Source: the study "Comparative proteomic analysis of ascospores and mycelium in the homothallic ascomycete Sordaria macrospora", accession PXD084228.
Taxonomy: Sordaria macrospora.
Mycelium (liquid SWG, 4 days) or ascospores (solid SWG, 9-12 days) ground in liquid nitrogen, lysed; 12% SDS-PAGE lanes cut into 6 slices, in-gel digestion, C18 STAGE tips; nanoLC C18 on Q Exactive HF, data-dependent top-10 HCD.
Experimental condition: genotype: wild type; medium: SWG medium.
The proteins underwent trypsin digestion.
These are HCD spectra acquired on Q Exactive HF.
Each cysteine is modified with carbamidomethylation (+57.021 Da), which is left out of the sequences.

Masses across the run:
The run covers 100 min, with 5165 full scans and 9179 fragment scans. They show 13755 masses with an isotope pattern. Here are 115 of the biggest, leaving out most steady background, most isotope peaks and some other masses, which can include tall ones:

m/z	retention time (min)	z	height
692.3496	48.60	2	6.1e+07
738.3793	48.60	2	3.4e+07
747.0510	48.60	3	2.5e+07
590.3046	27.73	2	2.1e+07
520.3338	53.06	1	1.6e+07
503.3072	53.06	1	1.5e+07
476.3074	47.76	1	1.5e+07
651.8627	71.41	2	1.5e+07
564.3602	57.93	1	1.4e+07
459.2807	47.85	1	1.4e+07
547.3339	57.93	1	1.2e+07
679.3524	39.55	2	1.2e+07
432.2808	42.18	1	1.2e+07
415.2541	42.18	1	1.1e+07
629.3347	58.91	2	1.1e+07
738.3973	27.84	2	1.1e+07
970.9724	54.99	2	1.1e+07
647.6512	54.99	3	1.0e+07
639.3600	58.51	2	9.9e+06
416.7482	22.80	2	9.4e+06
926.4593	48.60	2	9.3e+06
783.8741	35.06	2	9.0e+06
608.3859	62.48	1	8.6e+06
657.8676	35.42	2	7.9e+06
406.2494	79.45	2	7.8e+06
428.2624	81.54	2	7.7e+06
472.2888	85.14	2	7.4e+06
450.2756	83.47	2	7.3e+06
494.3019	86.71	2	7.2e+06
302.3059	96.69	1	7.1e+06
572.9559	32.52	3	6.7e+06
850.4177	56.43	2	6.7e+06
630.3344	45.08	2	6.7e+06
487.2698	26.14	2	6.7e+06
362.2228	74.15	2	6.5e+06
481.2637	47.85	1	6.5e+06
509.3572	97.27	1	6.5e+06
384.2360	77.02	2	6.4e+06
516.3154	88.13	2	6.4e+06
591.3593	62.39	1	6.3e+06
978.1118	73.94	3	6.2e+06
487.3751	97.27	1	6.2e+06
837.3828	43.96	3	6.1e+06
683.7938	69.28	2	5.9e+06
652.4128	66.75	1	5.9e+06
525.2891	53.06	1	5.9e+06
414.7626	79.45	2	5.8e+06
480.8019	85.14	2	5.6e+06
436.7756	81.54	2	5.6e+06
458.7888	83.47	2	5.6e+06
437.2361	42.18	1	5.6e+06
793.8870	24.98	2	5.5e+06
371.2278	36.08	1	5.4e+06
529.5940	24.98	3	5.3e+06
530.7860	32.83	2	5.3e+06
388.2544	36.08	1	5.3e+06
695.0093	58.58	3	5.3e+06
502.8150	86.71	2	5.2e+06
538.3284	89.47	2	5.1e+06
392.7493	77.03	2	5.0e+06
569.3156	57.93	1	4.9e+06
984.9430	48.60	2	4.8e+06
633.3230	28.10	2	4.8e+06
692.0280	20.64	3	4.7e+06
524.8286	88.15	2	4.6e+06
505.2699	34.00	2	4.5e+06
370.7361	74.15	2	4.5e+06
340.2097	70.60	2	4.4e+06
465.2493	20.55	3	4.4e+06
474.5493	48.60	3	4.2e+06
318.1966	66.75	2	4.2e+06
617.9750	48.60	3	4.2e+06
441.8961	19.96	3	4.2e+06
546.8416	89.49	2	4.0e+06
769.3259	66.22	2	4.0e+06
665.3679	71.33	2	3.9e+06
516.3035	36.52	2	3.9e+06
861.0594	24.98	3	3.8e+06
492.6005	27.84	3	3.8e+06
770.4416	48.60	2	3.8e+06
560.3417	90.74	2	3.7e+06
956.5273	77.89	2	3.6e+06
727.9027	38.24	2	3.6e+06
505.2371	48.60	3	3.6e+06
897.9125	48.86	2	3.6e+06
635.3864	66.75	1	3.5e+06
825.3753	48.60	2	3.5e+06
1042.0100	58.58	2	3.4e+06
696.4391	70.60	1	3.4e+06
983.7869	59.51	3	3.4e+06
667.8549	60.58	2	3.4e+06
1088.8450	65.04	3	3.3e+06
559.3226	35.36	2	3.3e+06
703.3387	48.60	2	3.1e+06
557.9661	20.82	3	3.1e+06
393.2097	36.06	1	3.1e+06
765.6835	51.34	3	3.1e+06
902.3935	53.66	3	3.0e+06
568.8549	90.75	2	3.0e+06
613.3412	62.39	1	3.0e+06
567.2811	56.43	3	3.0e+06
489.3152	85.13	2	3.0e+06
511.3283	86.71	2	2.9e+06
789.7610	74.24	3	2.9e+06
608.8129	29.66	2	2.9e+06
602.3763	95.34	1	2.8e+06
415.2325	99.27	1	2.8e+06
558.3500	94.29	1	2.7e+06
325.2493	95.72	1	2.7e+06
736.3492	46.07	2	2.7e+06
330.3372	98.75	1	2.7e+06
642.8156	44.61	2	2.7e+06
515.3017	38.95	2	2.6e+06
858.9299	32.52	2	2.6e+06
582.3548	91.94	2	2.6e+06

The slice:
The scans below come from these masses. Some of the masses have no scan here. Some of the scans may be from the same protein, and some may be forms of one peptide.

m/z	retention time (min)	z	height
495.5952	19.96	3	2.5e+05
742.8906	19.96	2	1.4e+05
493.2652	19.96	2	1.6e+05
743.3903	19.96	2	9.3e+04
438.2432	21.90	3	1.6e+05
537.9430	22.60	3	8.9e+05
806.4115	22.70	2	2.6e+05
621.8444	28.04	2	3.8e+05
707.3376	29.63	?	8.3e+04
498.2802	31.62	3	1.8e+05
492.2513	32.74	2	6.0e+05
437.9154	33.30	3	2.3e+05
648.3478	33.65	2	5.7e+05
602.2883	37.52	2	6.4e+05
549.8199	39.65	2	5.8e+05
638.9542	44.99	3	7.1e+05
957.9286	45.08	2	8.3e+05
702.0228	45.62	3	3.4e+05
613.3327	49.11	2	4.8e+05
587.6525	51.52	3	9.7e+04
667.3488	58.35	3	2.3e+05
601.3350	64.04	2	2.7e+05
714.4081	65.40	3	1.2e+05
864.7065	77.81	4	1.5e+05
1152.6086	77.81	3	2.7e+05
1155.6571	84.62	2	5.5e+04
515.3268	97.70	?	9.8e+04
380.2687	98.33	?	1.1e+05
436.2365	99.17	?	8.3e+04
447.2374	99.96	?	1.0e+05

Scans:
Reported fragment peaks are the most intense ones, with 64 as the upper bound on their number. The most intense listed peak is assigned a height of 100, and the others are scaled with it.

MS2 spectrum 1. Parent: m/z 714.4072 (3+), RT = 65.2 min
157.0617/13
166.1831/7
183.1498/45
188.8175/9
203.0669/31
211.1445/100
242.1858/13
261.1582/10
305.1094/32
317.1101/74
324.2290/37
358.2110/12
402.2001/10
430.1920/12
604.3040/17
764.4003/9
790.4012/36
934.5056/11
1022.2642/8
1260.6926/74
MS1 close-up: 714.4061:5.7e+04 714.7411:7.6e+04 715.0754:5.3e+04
Annotation: 261.1582 -> y(2), 604.3040 -> y(5), 790.4012 -> y(7), 1260.6926 -> y(11), 203.0669 -> b(2), 317.1101 -> b(3), 430.1920 -> b(4), 402.2001 -> a(4), 183.1498 -> int LP-28, 211.1445 -> int LP, 242.1858 -> int IK, 324.2290 -> int LPL, 358.2110 -> int PFL
Sequence: SDNLPLIKPFLLSVQSQNK (good)

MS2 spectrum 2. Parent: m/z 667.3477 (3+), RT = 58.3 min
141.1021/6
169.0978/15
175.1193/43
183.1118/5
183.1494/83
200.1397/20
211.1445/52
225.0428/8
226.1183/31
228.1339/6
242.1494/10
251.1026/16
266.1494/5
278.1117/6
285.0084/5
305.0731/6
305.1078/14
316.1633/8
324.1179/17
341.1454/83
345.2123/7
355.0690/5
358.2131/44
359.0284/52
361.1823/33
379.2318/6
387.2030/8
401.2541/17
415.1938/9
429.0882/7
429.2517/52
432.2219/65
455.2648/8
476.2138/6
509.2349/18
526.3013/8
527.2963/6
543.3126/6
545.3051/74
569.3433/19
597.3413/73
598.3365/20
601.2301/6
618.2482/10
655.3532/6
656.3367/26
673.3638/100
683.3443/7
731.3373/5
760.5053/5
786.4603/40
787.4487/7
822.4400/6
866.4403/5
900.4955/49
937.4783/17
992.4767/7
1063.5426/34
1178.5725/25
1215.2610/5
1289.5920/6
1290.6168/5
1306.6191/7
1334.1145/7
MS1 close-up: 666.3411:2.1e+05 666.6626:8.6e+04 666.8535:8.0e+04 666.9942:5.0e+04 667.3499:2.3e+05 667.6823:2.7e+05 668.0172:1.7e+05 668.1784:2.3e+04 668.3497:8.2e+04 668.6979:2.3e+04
Annotation: 175.1193 -> y(1), 361.1823 -> y(3), 432.2219 -> y(4), 545.3051 -> y(5), 673.3638 -> y(6), 786.4603 -> y(7), 900.4955 -> y(8), 1063.5426 -> y(9), 1178.5725 -> y(10), 1306.6191 -> y(11), 211.1445 -> b(2), 358.2131 -> b(3), 429.2517 -> b(4), 526.3013 -> b(5), 597.3413 -> b(6), 822.4400 -> b(8), 937.4783 -> b(9), 415.1938 -> y(4)-17, 527.2963 -> y(5)-18, 655.3532 -> y(6)-18, 656.3367 -> y(6)-17, 1289.5920 -> y(11)-17, 183.1494 -> a(2), 401.2541 -> a(4), 569.3433 -> a(6), 141.1021 -> int AP-28, 169.0978 -> int AP, 200.1397 -> int NI-28, 226.1183 -> int PQ, 228.1339 -> int NI, 242.1494 -> int IQ, 266.1494 -> int PAP, 278.1117 -> int YN, 316.1633 -> int FAP, 341.1454 -> int PQD, 387.2030 -> int FAPA, 509.2349 -> int PAPQD, 618.2482 -> int PQDYN, 731.3373 -> int PQDYNI
Sequence: PIFAPAPQDYNIQLAGER (firm)

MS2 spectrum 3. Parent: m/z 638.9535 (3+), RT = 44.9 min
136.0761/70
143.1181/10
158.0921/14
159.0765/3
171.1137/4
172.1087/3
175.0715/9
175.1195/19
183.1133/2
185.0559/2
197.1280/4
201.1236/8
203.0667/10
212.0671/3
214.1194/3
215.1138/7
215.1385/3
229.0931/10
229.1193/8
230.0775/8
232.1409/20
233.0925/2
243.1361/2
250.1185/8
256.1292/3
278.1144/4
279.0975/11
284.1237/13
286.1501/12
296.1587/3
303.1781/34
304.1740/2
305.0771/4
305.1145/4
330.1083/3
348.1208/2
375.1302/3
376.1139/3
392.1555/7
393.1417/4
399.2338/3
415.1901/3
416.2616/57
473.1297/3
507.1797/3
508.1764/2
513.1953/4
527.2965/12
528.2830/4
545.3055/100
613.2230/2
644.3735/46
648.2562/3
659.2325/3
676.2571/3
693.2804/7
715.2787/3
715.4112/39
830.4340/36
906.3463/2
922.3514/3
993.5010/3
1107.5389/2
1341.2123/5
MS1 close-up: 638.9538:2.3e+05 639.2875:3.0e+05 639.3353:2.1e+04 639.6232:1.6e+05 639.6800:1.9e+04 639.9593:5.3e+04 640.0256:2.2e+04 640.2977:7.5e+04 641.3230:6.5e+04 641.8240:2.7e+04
Annotation: 175.1195 -> y(1), 232.1409 -> y(2), 303.1781 -> y(3), 416.2616 -> y(4), 545.3055 -> y(5), 644.3735 -> y(6), 715.4112 -> y(7), 830.4340 -> y(8), 993.5010 -> y(9), 1107.5389 -> y(10), 203.0667 -> b(2), 693.2804 -> b(6), 922.3514 -> b(8), 158.0921 -> y(1)-17, 215.1138 -> y(2)-17, 286.1501 -> y(3)-17, 399.2338 -> y(4)-17, 527.2965 -> y(5)-18, 528.2830 -> y(5)-17, 185.0559 -> b(2)-18, 284.1237 -> b(3)-18, 513.1953 -> b(5)-17, 676.2571 -> b(6)-17, 175.0715 -> a(2), 143.1181 -> int AV-28, 171.1137 -> int AV, 201.1236 -> int VE-28, 214.1194 -> int VN, 215.1385 -> int EL-28, 229.0931 -> int NN, 229.1193 -> int VE, 230.0775 -> int DN, 243.1361 -> int EL, 250.1185 -> int NY-28, 278.1144 -> int NY, 279.0975 -> int YD, 392.1555 -> int NNY, 393.1417 -> int NYD, 136.0761 -> Imm-Y
Sequence: DSVNNYDNYDAVELAGR (firm)

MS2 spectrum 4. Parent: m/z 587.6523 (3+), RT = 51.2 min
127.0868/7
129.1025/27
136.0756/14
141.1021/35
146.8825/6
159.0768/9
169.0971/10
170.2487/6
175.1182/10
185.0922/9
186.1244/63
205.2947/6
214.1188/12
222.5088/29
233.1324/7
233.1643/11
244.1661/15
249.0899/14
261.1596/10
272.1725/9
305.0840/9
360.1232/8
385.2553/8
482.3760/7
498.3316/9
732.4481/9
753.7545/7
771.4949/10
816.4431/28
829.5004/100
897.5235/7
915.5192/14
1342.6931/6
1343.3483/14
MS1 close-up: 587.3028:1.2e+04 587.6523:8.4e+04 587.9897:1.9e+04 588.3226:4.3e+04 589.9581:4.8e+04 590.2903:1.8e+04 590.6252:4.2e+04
Annotation: 175.1182 -> y(1), 272.1725 -> y(2), 385.2553 -> y(3), 498.3316 -> y(4), 732.4481 -> y(6), 829.5004 -> y(7), 214.1188 -> b(2), 186.1244 -> a(2), 249.0899 -> int TM(ox)
Sequence: NVETM(ox)LLDPPHILPR (firm)

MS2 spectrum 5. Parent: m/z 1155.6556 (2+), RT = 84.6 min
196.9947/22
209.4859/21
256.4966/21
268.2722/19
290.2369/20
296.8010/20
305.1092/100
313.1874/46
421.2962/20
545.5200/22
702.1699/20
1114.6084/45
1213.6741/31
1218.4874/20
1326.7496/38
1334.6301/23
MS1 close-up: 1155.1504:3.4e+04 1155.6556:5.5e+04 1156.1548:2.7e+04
Annotation: 1114.6084 -> y(10), 1213.6741 -> y(11), 1326.7496 -> y(12), 313.1874 -> b(3)
Sequence: LAQICGLNLIVDAEQLQALVK isolated at M+1 (tentative)

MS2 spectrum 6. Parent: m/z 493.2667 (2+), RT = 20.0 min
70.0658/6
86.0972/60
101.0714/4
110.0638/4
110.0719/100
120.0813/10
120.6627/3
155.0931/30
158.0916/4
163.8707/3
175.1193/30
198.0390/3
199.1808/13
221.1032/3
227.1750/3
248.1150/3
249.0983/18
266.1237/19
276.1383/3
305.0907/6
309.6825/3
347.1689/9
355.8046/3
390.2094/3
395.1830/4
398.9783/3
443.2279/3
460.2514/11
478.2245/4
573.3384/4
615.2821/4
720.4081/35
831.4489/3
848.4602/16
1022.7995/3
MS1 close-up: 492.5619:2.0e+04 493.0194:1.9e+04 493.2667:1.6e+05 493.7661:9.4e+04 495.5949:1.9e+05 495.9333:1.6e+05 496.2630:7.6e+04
Annotation: 175.1193 -> y(1), 347.1689 -> y(3), 460.2514 -> y(4), 573.3384 -> y(5), 720.4081 -> y(6), 848.4602 -> y(7), 266.1237 -> b(2), 158.0916 -> y(1)-17, 443.2279 -> y(4)-17, 831.4489 -> y(7)-17, 248.1150 -> b(2)-18, 249.0983 -> b(2)-17, 395.1830 -> b(3)-18, 199.1808 -> int II-28, 227.1750 -> int II, 86.0972 -> Imm-L/I, 101.0714 -> Imm-Q, 110.0719 -> Imm-H, 120.0813 -> Imm-F
Sequence: HQFIIGDR (firm)

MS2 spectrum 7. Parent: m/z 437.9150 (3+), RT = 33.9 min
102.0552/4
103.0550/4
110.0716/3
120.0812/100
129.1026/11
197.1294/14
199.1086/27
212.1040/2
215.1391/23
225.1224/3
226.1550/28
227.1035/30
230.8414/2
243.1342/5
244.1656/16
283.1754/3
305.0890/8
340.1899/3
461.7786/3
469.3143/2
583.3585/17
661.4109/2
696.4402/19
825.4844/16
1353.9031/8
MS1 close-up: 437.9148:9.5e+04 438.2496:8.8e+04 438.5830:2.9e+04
Annotation: 244.1656 -> y(2), 469.3143 -> y(4), 583.3585 -> y(6), 696.4402 -> y(7), 825.4844 -> y(8), 243.1342 -> b(2), 129.1026 -> y(1)-18, 226.1550 -> y(2)-18, 225.1224 -> b(2)-18, 102.0552 -> a(1), 215.1391 -> a(2), 199.1086 -> int PE-28, 212.1040 -> int GGP, 227.1035 -> int PE, 283.1754 -> int GPK, 340.1899 -> int PEL, 120.0812 -> Imm-F
Sequence: ELFPELGGPKPK (firm)

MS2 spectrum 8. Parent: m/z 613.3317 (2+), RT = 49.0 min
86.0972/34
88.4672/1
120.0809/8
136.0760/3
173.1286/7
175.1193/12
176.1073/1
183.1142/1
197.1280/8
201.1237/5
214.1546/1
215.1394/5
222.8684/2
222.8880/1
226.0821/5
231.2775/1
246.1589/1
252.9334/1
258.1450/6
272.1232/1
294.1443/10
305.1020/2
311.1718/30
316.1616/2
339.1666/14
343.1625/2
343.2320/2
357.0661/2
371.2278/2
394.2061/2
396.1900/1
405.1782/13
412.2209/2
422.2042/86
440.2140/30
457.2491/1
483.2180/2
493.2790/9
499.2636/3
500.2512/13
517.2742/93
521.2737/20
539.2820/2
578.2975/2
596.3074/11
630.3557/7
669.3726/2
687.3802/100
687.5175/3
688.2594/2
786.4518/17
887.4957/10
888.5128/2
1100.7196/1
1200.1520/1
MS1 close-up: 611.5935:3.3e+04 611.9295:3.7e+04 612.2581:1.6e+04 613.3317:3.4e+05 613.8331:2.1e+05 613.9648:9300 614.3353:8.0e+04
Annotation: 175.1193 -> y(1), 246.1589 -> y(2), 517.2742 -> y(5), 630.3557 -> y(6), 687.3802 -> y(7), 786.4518 -> y(8), 887.4957 -> y(9), 226.0821 -> b(2), 339.1666 -> b(3), 440.2140 -> b(4), 539.2820 -> b(5), 596.3074 -> b(6), 316.1616 -> y(3)-17, 499.2636 -> y(5)-18, 500.2512 -> y(5)-17, 669.3726 -> y(7)-18, 422.2042 -> b(4)-18, 521.2737 -> b(5)-18, 578.2975 -> b(6)-18, 311.1718 -> a(3), 412.2209 -> a(4), 173.1286 -> int TV-28, 183.1142 -> int TV-18, 197.1280 -> int IT-18, 201.1237 -> int TV, 215.1394 -> int IT, 258.1450 -> int TVG, 272.1232 -> int PSS, 343.1625 -> int PSSA, 371.2278 -> int ITVG, 86.0972 -> Imm-L/I
Sequence: (pyro)-QNITVGIPSSAR (firm)

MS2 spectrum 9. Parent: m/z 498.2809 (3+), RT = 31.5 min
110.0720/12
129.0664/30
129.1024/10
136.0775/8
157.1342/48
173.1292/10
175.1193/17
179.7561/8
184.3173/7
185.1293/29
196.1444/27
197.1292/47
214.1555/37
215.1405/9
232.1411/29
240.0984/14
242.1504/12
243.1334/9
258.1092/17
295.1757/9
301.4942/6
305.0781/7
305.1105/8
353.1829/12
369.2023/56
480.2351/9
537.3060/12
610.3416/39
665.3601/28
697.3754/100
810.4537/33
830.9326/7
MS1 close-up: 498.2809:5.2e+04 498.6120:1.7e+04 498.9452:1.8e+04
Annotation: 175.1193 -> y(1), 232.1411 -> y(2), 369.2023 -> y(3), 610.3416 -> y(5), 697.3754 -> y(6), 810.4537 -> y(7), 242.1504 -> b(2), 480.2351 -> y(4)-17, 295.1757 -> b(3)-18, 537.3060 -> b(5)-18, 665.3601 -> b(6)-18, 214.1555 -> a(2), 157.1342 -> int LA-28, 185.1293 -> int LA, 215.1405 -> int LE-28, 240.0984 -> int EQ-18, 243.1334 -> int LE, 258.1092 -> int EQ, 110.0720 -> Imm-H
Sequence: QLALEQLSIQHGR (firm)

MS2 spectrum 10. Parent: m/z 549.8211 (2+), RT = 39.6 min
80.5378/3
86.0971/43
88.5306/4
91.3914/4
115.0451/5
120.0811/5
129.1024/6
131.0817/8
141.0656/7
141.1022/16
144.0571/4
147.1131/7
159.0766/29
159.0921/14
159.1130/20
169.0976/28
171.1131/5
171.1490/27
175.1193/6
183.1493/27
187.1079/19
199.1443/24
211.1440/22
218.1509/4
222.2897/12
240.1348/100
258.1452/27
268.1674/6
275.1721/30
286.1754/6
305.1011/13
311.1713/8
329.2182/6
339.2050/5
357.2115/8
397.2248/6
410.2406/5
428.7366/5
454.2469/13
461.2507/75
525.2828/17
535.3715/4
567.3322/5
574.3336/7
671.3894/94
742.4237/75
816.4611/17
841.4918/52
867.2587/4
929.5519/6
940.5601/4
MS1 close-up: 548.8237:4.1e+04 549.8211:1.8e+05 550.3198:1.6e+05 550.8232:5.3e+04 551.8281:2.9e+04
Annotation: 147.1131 -> y(1), 218.1509 -> y(2), 275.1721 -> y(3), 461.2507 -> y(4), 574.3336 -> y(5), 671.3894 -> y(6), 742.4237 -> y(7), 841.4918 -> y(8), 940.5601 -> y(9), 159.0766 -> b(2), 258.1452 -> b(3), 357.2115 -> b(4), 129.1024 -> y(1)-18, 141.0656 -> b(2)-18, 240.1348 -> b(3)-18, 339.2050 -> b(4)-18, 410.2406 -> b(5)-18, 131.0817 -> a(2), 329.2182 -> a(4), 141.1022 -> int AP-28, 159.1130 -> int SV-28, 169.0976 -> int AP, 171.1131 -> int VA, 171.1490 -> int VV-28, 183.1493 -> int PI-28, 187.1079 -> int SV, 199.1443 -> int VV, 211.1440 -> int PI, 268.1674 -> int VAP, 286.1754 -> int SVV, 397.2248 -> int PIW, 454.2469 -> int PIWG, 525.2828 -> int PIWGA, 86.0971 -> Imm-L/I, 159.0921 -> Imm-W
Sequence: ASVVAPIWGAK (firm)

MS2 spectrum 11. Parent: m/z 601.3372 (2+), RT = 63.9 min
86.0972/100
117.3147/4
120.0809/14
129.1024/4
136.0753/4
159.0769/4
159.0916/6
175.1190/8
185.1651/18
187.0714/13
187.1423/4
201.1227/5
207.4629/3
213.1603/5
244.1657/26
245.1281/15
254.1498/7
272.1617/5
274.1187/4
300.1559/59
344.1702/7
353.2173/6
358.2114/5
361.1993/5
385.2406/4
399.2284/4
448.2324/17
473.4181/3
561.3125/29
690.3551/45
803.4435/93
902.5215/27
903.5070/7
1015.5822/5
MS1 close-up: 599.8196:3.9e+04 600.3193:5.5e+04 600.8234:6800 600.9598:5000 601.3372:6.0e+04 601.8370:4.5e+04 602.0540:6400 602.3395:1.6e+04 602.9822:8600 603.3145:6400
Annotation: 175.1190 -> y(1), 361.1993 -> y(2), 448.2324 -> y(3), 561.3125 -> y(4), 690.3551 -> y(5), 803.4435 -> y(6), 902.5215 -> y(7), 1015.5822 -> y(8), 187.0714 -> b(2), 300.1559 -> b(3), 399.2284 -> b(4), 344.1702 -> y(2)-17, 159.0769 -> a(2), 272.1617 -> a(3), 185.1651 -> int LV-28, 201.1227 -> int LS, 213.1603 -> int LV, 274.1187 -> int SW, 86.0972 -> Imm-L/I, 159.0916 -> Imm-W
Sequence: ADLVLELSWR (firm)

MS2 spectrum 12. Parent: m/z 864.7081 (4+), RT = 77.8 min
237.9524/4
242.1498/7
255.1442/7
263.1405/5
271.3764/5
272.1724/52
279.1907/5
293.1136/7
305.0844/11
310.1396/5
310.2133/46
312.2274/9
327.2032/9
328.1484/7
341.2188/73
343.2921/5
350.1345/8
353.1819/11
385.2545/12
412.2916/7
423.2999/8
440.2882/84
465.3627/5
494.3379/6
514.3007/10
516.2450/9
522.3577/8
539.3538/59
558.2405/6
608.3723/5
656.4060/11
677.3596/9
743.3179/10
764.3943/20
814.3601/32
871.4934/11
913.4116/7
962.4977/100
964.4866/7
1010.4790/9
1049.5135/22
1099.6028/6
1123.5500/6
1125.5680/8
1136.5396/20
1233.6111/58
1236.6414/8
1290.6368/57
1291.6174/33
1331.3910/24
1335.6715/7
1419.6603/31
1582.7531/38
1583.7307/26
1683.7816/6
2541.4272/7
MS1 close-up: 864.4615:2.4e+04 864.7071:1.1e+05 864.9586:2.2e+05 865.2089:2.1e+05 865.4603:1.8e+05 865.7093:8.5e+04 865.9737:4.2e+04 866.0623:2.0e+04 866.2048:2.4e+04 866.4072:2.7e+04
Annotation: 272.1724 -> y(2), 385.2545 -> y(3), 514.3007 -> y(4), 677.3596 -> y(5), 764.3943 -> y(6), 962.4977 -> y(8), 1049.5135 -> y(9), 1136.5396 -> y(10), 1233.6111 -> y(11), 1290.6368 -> y(12), 1419.6603 -> y(13), 1582.7531 -> y(14), 341.2188 -> b(3), 440.2882 -> b(4), 539.3538 -> b(5), 255.1442 -> y(2)-17, 1236.6414 -> y(23)-17^2, 1335.6715 -> b(13)-17, 412.2916 -> a(4), 242.1498 -> int QL, 263.1405 -> int VY, 293.1136 -> int YE, 310.1396 -> int PET-18, 310.2133 -> int PVL, 312.2274 -> int LVV, 328.1484 -> int PET, 350.1345 -> int YEG, 423.2999 -> int PVLL, 558.2405 -> int PETTE
Sequence: VQLVVPETTEANAPVLLVYEGPSSPTSYEIPR (good)

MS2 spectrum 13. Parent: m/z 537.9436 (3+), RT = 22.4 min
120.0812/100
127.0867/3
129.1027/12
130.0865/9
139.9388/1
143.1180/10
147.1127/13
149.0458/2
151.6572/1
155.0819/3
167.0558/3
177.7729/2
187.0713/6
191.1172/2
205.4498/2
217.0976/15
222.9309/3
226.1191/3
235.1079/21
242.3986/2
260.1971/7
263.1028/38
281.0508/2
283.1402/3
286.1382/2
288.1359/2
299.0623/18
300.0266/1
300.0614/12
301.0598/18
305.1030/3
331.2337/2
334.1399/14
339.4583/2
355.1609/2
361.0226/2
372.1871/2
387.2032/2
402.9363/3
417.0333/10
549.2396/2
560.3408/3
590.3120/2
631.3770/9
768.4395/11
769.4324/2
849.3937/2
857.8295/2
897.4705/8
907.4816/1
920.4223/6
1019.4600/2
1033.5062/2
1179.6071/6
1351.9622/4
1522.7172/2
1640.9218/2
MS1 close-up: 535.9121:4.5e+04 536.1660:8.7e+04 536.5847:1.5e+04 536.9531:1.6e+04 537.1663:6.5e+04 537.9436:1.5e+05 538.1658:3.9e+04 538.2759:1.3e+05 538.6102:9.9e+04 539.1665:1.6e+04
Annotation: 147.1127 -> y(1), 260.1971 -> y(2), 331.2337 -> y(3), 560.3408 -> y(5), 631.3770 -> y(6), 768.4395 -> y(7), 1179.6071 -> y(11), 590.3120 -> y(11)^2, 263.1028 -> b(2), 334.1399 -> b(3), 129.1027 -> y(1)-18, 130.0865 -> y(1)-17, 235.1079 -> a(2), 127.0867 -> int GP-28, 155.0819 -> int GP, 187.0713 -> int DA, 226.1191 -> int PQ, 283.1402 -> int GPQ, 286.1382 -> int DAV, 355.1609 -> int PQE, 372.1871 -> int ATQA, 120.0812 -> Imm-F
Sequence: FDAVGPQEHATQALK (firm)

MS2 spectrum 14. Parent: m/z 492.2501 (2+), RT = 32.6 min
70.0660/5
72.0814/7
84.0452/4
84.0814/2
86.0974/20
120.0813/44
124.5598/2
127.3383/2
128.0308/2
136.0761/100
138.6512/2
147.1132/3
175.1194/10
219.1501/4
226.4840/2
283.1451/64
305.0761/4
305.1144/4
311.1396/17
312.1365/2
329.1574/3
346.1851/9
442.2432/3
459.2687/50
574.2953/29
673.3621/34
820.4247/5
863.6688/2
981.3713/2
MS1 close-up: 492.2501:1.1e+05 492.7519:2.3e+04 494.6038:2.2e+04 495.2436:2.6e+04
Annotation: 175.1194 -> y(1), 346.1851 -> y(3), 459.2687 -> y(4), 574.2953 -> y(5), 673.3621 -> y(6), 311.1396 -> b(2), 329.1574 -> y(3)-17, 442.2432 -> y(4)-17, 283.1451 -> a(2), 72.0814 -> Imm-V, 86.0974 -> Imm-L/I, 120.0813 -> Imm-F, 136.0761 -> Imm-Y
Sequence: YFVDIGNR (firm)

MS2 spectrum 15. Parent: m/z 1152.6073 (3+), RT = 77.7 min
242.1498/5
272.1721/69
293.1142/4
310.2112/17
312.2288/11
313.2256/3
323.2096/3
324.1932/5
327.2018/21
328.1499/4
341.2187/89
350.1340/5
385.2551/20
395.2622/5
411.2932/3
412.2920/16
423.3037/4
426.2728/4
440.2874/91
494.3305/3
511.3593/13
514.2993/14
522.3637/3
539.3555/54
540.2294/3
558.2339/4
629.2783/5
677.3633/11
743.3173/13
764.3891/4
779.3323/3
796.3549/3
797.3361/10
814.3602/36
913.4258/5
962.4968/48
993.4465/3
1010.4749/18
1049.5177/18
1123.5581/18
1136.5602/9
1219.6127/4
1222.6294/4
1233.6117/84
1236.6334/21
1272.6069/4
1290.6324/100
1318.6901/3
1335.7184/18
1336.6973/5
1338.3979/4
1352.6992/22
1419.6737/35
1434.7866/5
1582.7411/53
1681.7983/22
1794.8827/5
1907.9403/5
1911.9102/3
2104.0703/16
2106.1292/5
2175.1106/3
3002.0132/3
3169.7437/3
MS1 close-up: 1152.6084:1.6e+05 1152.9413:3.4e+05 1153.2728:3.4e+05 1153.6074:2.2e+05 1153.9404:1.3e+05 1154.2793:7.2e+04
The same neutral mass as scan 12, in a different charge state and at about the same time. Shared peaks include scan 12's y(6), y(8), y(9), y(10), y(11), y(12), y(13) and y(14).
Annotation: 272.1721 -> y(2), 385.2551 -> y(3), 514.2993 -> y(4), 677.3633 -> y(5), 764.3891 -> y(6), 962.4968 -> y(8), 1049.5177 -> y(9), 1136.5602 -> y(10), 1233.6117 -> y(11), 1290.6324 -> y(12), 1419.6737 -> y(13), 1582.7411 -> y(14), 1681.7983 -> y(15), 1794.8827 -> y(16), 2175.1106 -> y(20), 341.2187 -> b(3), 440.2874 -> b(4), 539.3555 -> b(5), 1352.6992 -> b(13), 1272.6069 -> y(12)-18, 1236.6334 -> y(23)-17^2, 323.2096 -> b(3)-18, 324.1932 -> b(3)-17, 313.2256 -> a(3), 412.2920 -> a(4), 511.3593 -> a(5), 242.1498 -> int QL, 293.1142 -> int YE, 310.2112 -> int PVL, 312.2288 -> int LVV, 328.1499 -> int PET, 350.1340 -> int YEG, 522.3637 -> int PVLLV, 629.2783 -> int PETTEA
Sequence: VQLVVPETTEANAPVLLVYEGPSSPTSYEIPR (firm)

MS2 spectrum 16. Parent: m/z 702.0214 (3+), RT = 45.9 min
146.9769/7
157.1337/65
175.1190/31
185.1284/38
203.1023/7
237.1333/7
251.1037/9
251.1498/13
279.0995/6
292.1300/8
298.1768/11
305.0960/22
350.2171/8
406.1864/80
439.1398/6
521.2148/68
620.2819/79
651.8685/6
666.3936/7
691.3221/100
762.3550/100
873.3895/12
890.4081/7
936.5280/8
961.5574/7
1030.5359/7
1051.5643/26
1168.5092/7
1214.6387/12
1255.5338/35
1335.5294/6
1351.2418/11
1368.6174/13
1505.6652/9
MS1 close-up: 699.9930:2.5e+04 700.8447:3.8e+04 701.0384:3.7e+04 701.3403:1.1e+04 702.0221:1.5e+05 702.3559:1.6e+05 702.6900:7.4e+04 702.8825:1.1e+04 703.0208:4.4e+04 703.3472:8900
Annotation: 175.1190 -> y(1), 406.1864 -> y(3), 521.2148 -> y(4), 620.2819 -> y(5), 691.3221 -> y(6), 762.3550 -> y(7), 890.4081 -> y(8), 1168.5092 -> y(10), 1255.5338 -> y(11), 1368.6174 -> y(12), 1505.6652 -> y(13), 185.1284 -> b(2), 1214.6387 -> b(11), 873.3895 -> y(8)-17, 157.1337 -> a(2), 203.1023 -> int TT, 237.1333 -> int VH, 251.1037 -> int DY-28, 251.1498 -> int HL, 279.0995 -> int DY, 292.1300 -> int YQ, 350.2171 -> int LVH
Sequence: LATTLVHLSDYQAAVDCAR (firm)

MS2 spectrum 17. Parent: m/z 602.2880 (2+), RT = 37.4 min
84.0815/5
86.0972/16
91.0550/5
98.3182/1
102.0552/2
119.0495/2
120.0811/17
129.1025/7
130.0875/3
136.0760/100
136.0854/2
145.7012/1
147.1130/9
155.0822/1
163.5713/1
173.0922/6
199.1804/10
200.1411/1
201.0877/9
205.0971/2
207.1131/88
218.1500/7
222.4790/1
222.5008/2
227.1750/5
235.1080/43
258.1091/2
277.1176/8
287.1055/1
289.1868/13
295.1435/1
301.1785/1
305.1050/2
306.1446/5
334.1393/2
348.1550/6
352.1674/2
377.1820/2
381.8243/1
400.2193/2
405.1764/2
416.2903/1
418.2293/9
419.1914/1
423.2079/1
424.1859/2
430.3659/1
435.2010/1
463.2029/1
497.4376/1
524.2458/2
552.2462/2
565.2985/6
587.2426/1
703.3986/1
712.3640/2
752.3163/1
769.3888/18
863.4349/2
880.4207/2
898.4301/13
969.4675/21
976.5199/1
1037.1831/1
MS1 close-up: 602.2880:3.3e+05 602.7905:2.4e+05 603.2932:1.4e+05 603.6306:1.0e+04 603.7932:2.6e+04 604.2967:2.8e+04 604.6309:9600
Annotation: 147.1130 -> y(1), 218.1500 -> y(2), 289.1868 -> y(3), 418.2293 -> y(4), 565.2985 -> y(5), 712.3640 -> y(6), 769.3888 -> y(7), 898.4301 -> y(8), 969.4675 -> y(9), 235.1080 -> b(2), 306.1446 -> b(3), 129.1025 -> y(1)-18, 130.0875 -> y(1)-17, 200.1411 -> y(2)-18, 400.2193 -> y(4)-18, 880.4207 -> y(8)-18, 207.1131 -> a(2), 173.0922 -> int AE-28, 201.0877 -> int AE, 205.0971 -> int GF, 258.1091 -> int AEG, 277.1176 -> int FE, 295.1435 -> int FF, 334.1393 -> int EGF, 348.1550 -> int FEA, 352.1674 -> int GFF, 405.1764 -> int AEGF, 419.1914 -> int FEAA, 424.1859 -> int FFE, 84.0815 -> Imm-K-17, 102.0552 -> Imm-E, 120.0811 -> Imm-F, 136.0760 -> Imm-Y
Sequence: AYAEGFFEAAK (firm)

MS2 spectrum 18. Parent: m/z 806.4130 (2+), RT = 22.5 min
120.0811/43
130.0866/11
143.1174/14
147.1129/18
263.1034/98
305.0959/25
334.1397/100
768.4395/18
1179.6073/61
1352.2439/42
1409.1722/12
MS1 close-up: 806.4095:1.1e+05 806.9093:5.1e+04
Same neutral mass as scan 13, at another charge and at about the same time. The peaks in common include that scan's b(2), b(3), y(1), y(7) and y(11).
Annotation: 147.1129 -> y(1), 768.4395 -> y(7), 1179.6073 -> y(11), 263.1034 -> b(2), 334.1397 -> b(3), 130.0866 -> y(1)-17, 120.0811 -> Imm-F
Sequence: FDAVGPQEHATQALK (good)

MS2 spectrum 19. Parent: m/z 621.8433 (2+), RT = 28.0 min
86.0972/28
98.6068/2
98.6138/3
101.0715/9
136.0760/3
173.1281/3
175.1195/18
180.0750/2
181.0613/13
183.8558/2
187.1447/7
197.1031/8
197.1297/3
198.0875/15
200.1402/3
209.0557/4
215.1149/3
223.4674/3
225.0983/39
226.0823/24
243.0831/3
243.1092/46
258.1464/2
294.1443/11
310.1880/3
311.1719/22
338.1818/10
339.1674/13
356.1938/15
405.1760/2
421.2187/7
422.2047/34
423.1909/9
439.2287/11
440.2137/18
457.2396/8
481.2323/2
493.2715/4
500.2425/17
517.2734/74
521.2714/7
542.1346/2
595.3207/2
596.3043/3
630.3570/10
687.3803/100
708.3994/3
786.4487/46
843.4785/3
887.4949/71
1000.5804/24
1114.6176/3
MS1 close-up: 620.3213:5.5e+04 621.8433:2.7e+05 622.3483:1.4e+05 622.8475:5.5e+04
Against scan 8, the neutral mass is about 17.02 Da heavier. Shared peaks include that scan's y(1), y(5), y(6), y(7), y(8) and y(9). Shifted by that mass: scan 8's b(2) to 243.1092, b(3) to 356.1938, b(4) to 457.2396.
Annotation: 175.1195 -> y(1), 517.2734 -> y(5), 630.3570 -> y(6), 687.3803 -> y(7), 786.4487 -> y(8), 887.4949 -> y(9), 1000.5804 -> y(10), 1114.6176 -> y(11), 243.1092 -> b(2), 356.1938 -> b(3), 457.2396 -> b(4), 500.2425 -> y(5)-17, 225.0983 -> b(2)-18, 226.0823 -> b(2)-17, 338.1818 -> b(3)-18, 339.1674 -> b(3)-17, 439.2287 -> b(4)-18, 440.2137 -> b(4)-17, 595.3207 -> b(6)-18, 596.3043 -> b(6)-17, 708.3994 -> b(7)-18, 101.0715 -> a(1), 215.1149 -> a(2), 258.1464 -> int TVG, 86.0972 -> Imm-L/I
Sequence: QNITVGIPSSAR (firm)

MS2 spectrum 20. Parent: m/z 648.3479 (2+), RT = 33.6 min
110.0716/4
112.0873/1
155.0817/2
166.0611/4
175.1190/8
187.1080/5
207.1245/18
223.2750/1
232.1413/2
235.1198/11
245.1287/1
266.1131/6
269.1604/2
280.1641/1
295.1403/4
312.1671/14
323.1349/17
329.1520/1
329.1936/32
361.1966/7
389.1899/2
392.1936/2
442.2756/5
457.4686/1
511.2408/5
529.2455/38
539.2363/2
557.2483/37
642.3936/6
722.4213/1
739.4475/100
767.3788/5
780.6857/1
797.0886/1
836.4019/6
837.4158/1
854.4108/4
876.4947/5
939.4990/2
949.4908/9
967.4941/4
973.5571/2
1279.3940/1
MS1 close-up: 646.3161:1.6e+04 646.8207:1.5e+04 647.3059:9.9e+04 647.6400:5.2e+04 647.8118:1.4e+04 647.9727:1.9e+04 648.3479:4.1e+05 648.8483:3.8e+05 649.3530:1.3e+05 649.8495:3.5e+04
Annotation: 175.1190 -> y(1), 232.1413 -> y(2), 329.1936 -> y(3), 442.2756 -> y(4), 642.3936 -> y(6), 739.4475 -> y(7), 876.4947 -> y(8), 973.5571 -> y(9), 266.1131 -> b(3), 323.1349 -> b(4), 557.2483 -> b(6), 767.3788 -> b(8), 854.4108 -> b(9), 967.4941 -> b(10), 312.1671 -> y(3)-17, 722.4213 -> y(7)-17, 539.2363 -> b(6)-18, 836.4019 -> b(9)-18, 949.4908 -> b(10)-18, 295.1403 -> a(4), 939.4990 -> a(10), 155.0817 -> int GP, 207.1245 -> int PH-28, 235.1198 -> int PH, 389.1899 -> int PGPH, 110.0716 -> Imm-H, 112.0873 -> Imm-R-17
Sequence: (pyro)-QGPGPHPLSIPGR (firm)

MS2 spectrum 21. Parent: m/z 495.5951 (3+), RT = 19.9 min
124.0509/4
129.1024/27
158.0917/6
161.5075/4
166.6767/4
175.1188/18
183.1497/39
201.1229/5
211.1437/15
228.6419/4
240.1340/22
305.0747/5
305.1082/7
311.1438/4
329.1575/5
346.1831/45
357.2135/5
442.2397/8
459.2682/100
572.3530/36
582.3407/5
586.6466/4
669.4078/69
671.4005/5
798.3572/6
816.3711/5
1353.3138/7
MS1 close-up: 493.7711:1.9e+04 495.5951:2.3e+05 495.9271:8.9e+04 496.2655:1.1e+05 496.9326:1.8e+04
Annotation: 175.1188 -> y(1), 346.1831 -> y(3), 459.2682 -> y(4), 572.3530 -> y(5), 669.4078 -> y(6), 357.2135 -> b(3), 816.3711 -> b(7), 158.0917 -> y(1)-17, 329.1575 -> y(3)-17, 442.2397 -> y(4)-17, 240.1340 -> b(2)-18, 798.3572 -> b(7)-18, 183.1497 -> int PI-28, 211.1437 -> int PI
Sequence: EKVEDNTPILGNR (firm)

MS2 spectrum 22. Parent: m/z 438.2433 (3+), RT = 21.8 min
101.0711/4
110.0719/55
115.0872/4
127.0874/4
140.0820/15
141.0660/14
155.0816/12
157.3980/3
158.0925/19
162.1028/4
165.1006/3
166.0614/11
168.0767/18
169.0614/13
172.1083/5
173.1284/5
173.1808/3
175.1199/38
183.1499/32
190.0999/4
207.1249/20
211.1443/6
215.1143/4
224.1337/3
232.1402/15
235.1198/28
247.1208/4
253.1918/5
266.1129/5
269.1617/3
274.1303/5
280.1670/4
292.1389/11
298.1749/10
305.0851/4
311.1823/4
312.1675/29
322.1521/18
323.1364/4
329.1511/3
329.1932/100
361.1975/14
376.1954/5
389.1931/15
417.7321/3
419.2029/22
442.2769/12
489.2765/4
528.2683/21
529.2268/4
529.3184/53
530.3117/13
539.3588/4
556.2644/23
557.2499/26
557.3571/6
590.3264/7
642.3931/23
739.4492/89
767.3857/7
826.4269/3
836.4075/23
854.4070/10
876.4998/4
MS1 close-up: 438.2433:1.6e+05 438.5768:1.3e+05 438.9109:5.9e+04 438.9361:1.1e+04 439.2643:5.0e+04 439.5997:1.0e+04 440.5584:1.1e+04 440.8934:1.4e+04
Compared with scan 20, the neutral mass is about 17.03 Da heavier. Recurring here: that scan's y(1), y(2), y(3), y(4), y(6), y(7) and y(8).
Annotation: 175.1199 -> y(1), 232.1402 -> y(2), 329.1932 -> y(3), 165.1006 -> y(3)^2, 442.2769 -> y(4), 642.3931 -> y(6), 739.4492 -> y(7), 876.4998 -> y(8), 215.1143 -> y(2)-17, 311.1823 -> y(3)-18, 312.1675 -> y(3)-17, 168.0767 -> b(2)-18, 169.0614 -> b(2)-17, 266.1129 -> b(3)-17, 322.1521 -> b(4)-18, 323.1364 -> b(4)-17, 419.2029 -> b(5)-18, 556.2644 -> b(6)-18, 557.2499 -> b(6)-17, 767.3857 -> b(8)-17, 854.4070 -> b(9)-17, 101.0711 -> a(1), 158.0925 -> a(2), 127.0874 -> int GP-28, 155.0816 -> int GP, 183.1499 -> int PL-28, 207.1249 -> int PH-28, 211.1443 -> int PL, 235.1198 -> int PH, 280.1670 -> int PLS-18, 292.1389 -> int GPH, 298.1749 -> int PLS, 389.1931 -> int PGPH, 110.0719 -> Imm-H
Sequence: QGPGPHPLSIPGR (firm)

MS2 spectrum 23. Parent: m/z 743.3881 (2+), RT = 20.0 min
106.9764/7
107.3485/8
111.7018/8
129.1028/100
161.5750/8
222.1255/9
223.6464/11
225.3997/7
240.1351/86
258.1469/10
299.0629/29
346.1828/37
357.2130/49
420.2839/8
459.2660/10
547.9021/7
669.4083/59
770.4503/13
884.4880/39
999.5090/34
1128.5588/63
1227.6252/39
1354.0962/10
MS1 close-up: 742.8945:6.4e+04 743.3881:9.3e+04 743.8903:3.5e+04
Annotation: 346.1828 -> y(3), 459.2660 -> y(4), 669.4083 -> y(6), 770.4503 -> y(7), 884.4880 -> y(8), 999.5090 -> y(9), 1128.5588 -> y(10), 1227.6252 -> y(11), 258.1469 -> b(2), 357.2130 -> b(3), 240.1351 -> b(2)-18
Sequence: EKVEDNTPILGNR isolated at M+1 (firm)

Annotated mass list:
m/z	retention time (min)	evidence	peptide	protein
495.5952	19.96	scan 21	EKVEDNTPILGNR	Clathrin heavy chain (A0A8S8ZQY1)
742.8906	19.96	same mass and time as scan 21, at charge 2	EKVEDNTPILGNR	Clathrin heavy chain (A0A8S8ZQY1)
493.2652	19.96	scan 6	HQFIIGDR	K Homology domain-containing protein (A0A8S9A2Y0)
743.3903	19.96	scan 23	EKVEDNTPILGNR isolated at M+1	Clathrin heavy chain (A0A8S8ZQY1)
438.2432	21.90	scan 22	QGPGPHPLSIPGR	K Homology domain-containing protein (A0A8S9A2Y0)
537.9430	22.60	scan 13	FDAVGPQEHATQALK	K Homology domain-containing protein (A0A8S9A2Y0)
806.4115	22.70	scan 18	FDAVGPQEHATQALK	K Homology domain-containing protein (A0A8S9A2Y0)
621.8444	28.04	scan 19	QNITVGIPSSAR	K Homology domain-containing protein (A0A8S9A2Y0)
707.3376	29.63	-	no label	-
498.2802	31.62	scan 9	QLALEQLSIQHGR	K Homology domain-containing protein (A0A8S9A2Y0)
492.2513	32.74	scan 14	YFVDIGNR	Clathrin heavy chain (A0A8S8ZQY1)
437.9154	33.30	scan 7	ELFPELGGPKPK	K Homology domain-containing protein (A0A8S9A2Y0)
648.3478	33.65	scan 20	(pyro)-QGPGPHPLSIPGR	K Homology domain-containing protein (A0A8S9A2Y0)
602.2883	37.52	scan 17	AYAEGFFEAAK	Clathrin heavy chain (A0A8S8ZQY1)
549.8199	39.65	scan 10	ASVVAPIWGAK	K Homology domain-containing protein (A0A8S9A2Y0)
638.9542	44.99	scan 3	DSVNNYDNYDAVELAGR	Clathrin heavy chain (A0A8S8ZQY1)
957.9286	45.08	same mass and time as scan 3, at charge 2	DSVNNYDNYDAVELAGR	Clathrin heavy chain (A0A8S8ZQY1)
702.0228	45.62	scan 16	LATTLVHLSDYQAAVDCAR	Clathrin heavy chain (A0A8S8ZQY1)
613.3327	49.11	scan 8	(pyro)-QNITVGIPSSAR	K Homology domain-containing protein (A0A8S9A2Y0)
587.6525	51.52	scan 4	NVETM(ox)LLDPPHILPR	K Homology domain-containing protein (A0A8S9A2Y0)
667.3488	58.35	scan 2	PIFAPAPQDYNIQLAGER	K Homology domain-containing protein (A0A8S9A2Y0)
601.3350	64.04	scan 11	ADLVLELSWR	Clathrin heavy chain (A0A8S8ZQY1)
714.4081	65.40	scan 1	SDNLPLIKPFLLSVQSQNK	Clathrin heavy chain (A0A8S8ZQY1)
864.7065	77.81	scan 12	VQLVVPETTEANAPVLLVYEGPSSPTSYEIPR	K Homology domain-containing protein (A0A8S9A2Y0)
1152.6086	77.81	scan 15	VQLVVPETTEANAPVLLVYEGPSSPTSYEIPR	K Homology domain-containing protein (A0A8S9A2Y0)
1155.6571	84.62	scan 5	LAQICGLNLIVDAEQLQALVK isolated at M+1 (uncertain)	Clathrin heavy chain (A0A8S8ZQY1), if the peptide is right
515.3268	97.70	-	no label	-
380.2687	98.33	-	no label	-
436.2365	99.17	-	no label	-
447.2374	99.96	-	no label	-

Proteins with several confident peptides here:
- Scans 1, 3, 11, 14, 16, 17, 21 and 23: 7 peptides of Clathrin heavy chain (SMACR_05963, A0A8S8ZQY1). These scans cover residues 1213-1223, 1235-1253, 1450-1468, 1490-1506, 1564-1571, 1587-1596 and 1636-1648 of its 1678 residues. Scan 5 may belong here too.
- Scans 2, 4, 6, 7, 8, 9, 10, 12, 13, 15, 18, 19, 20 and 22: 10 peptides of K Homology domain-containing protein (SMACR_06322, A0A8S9A2Y0). These scans cover residues 68-90, 125-152, 186-200, 210-221, 348-365, 385-405 and 568-599 of its 1285 residues.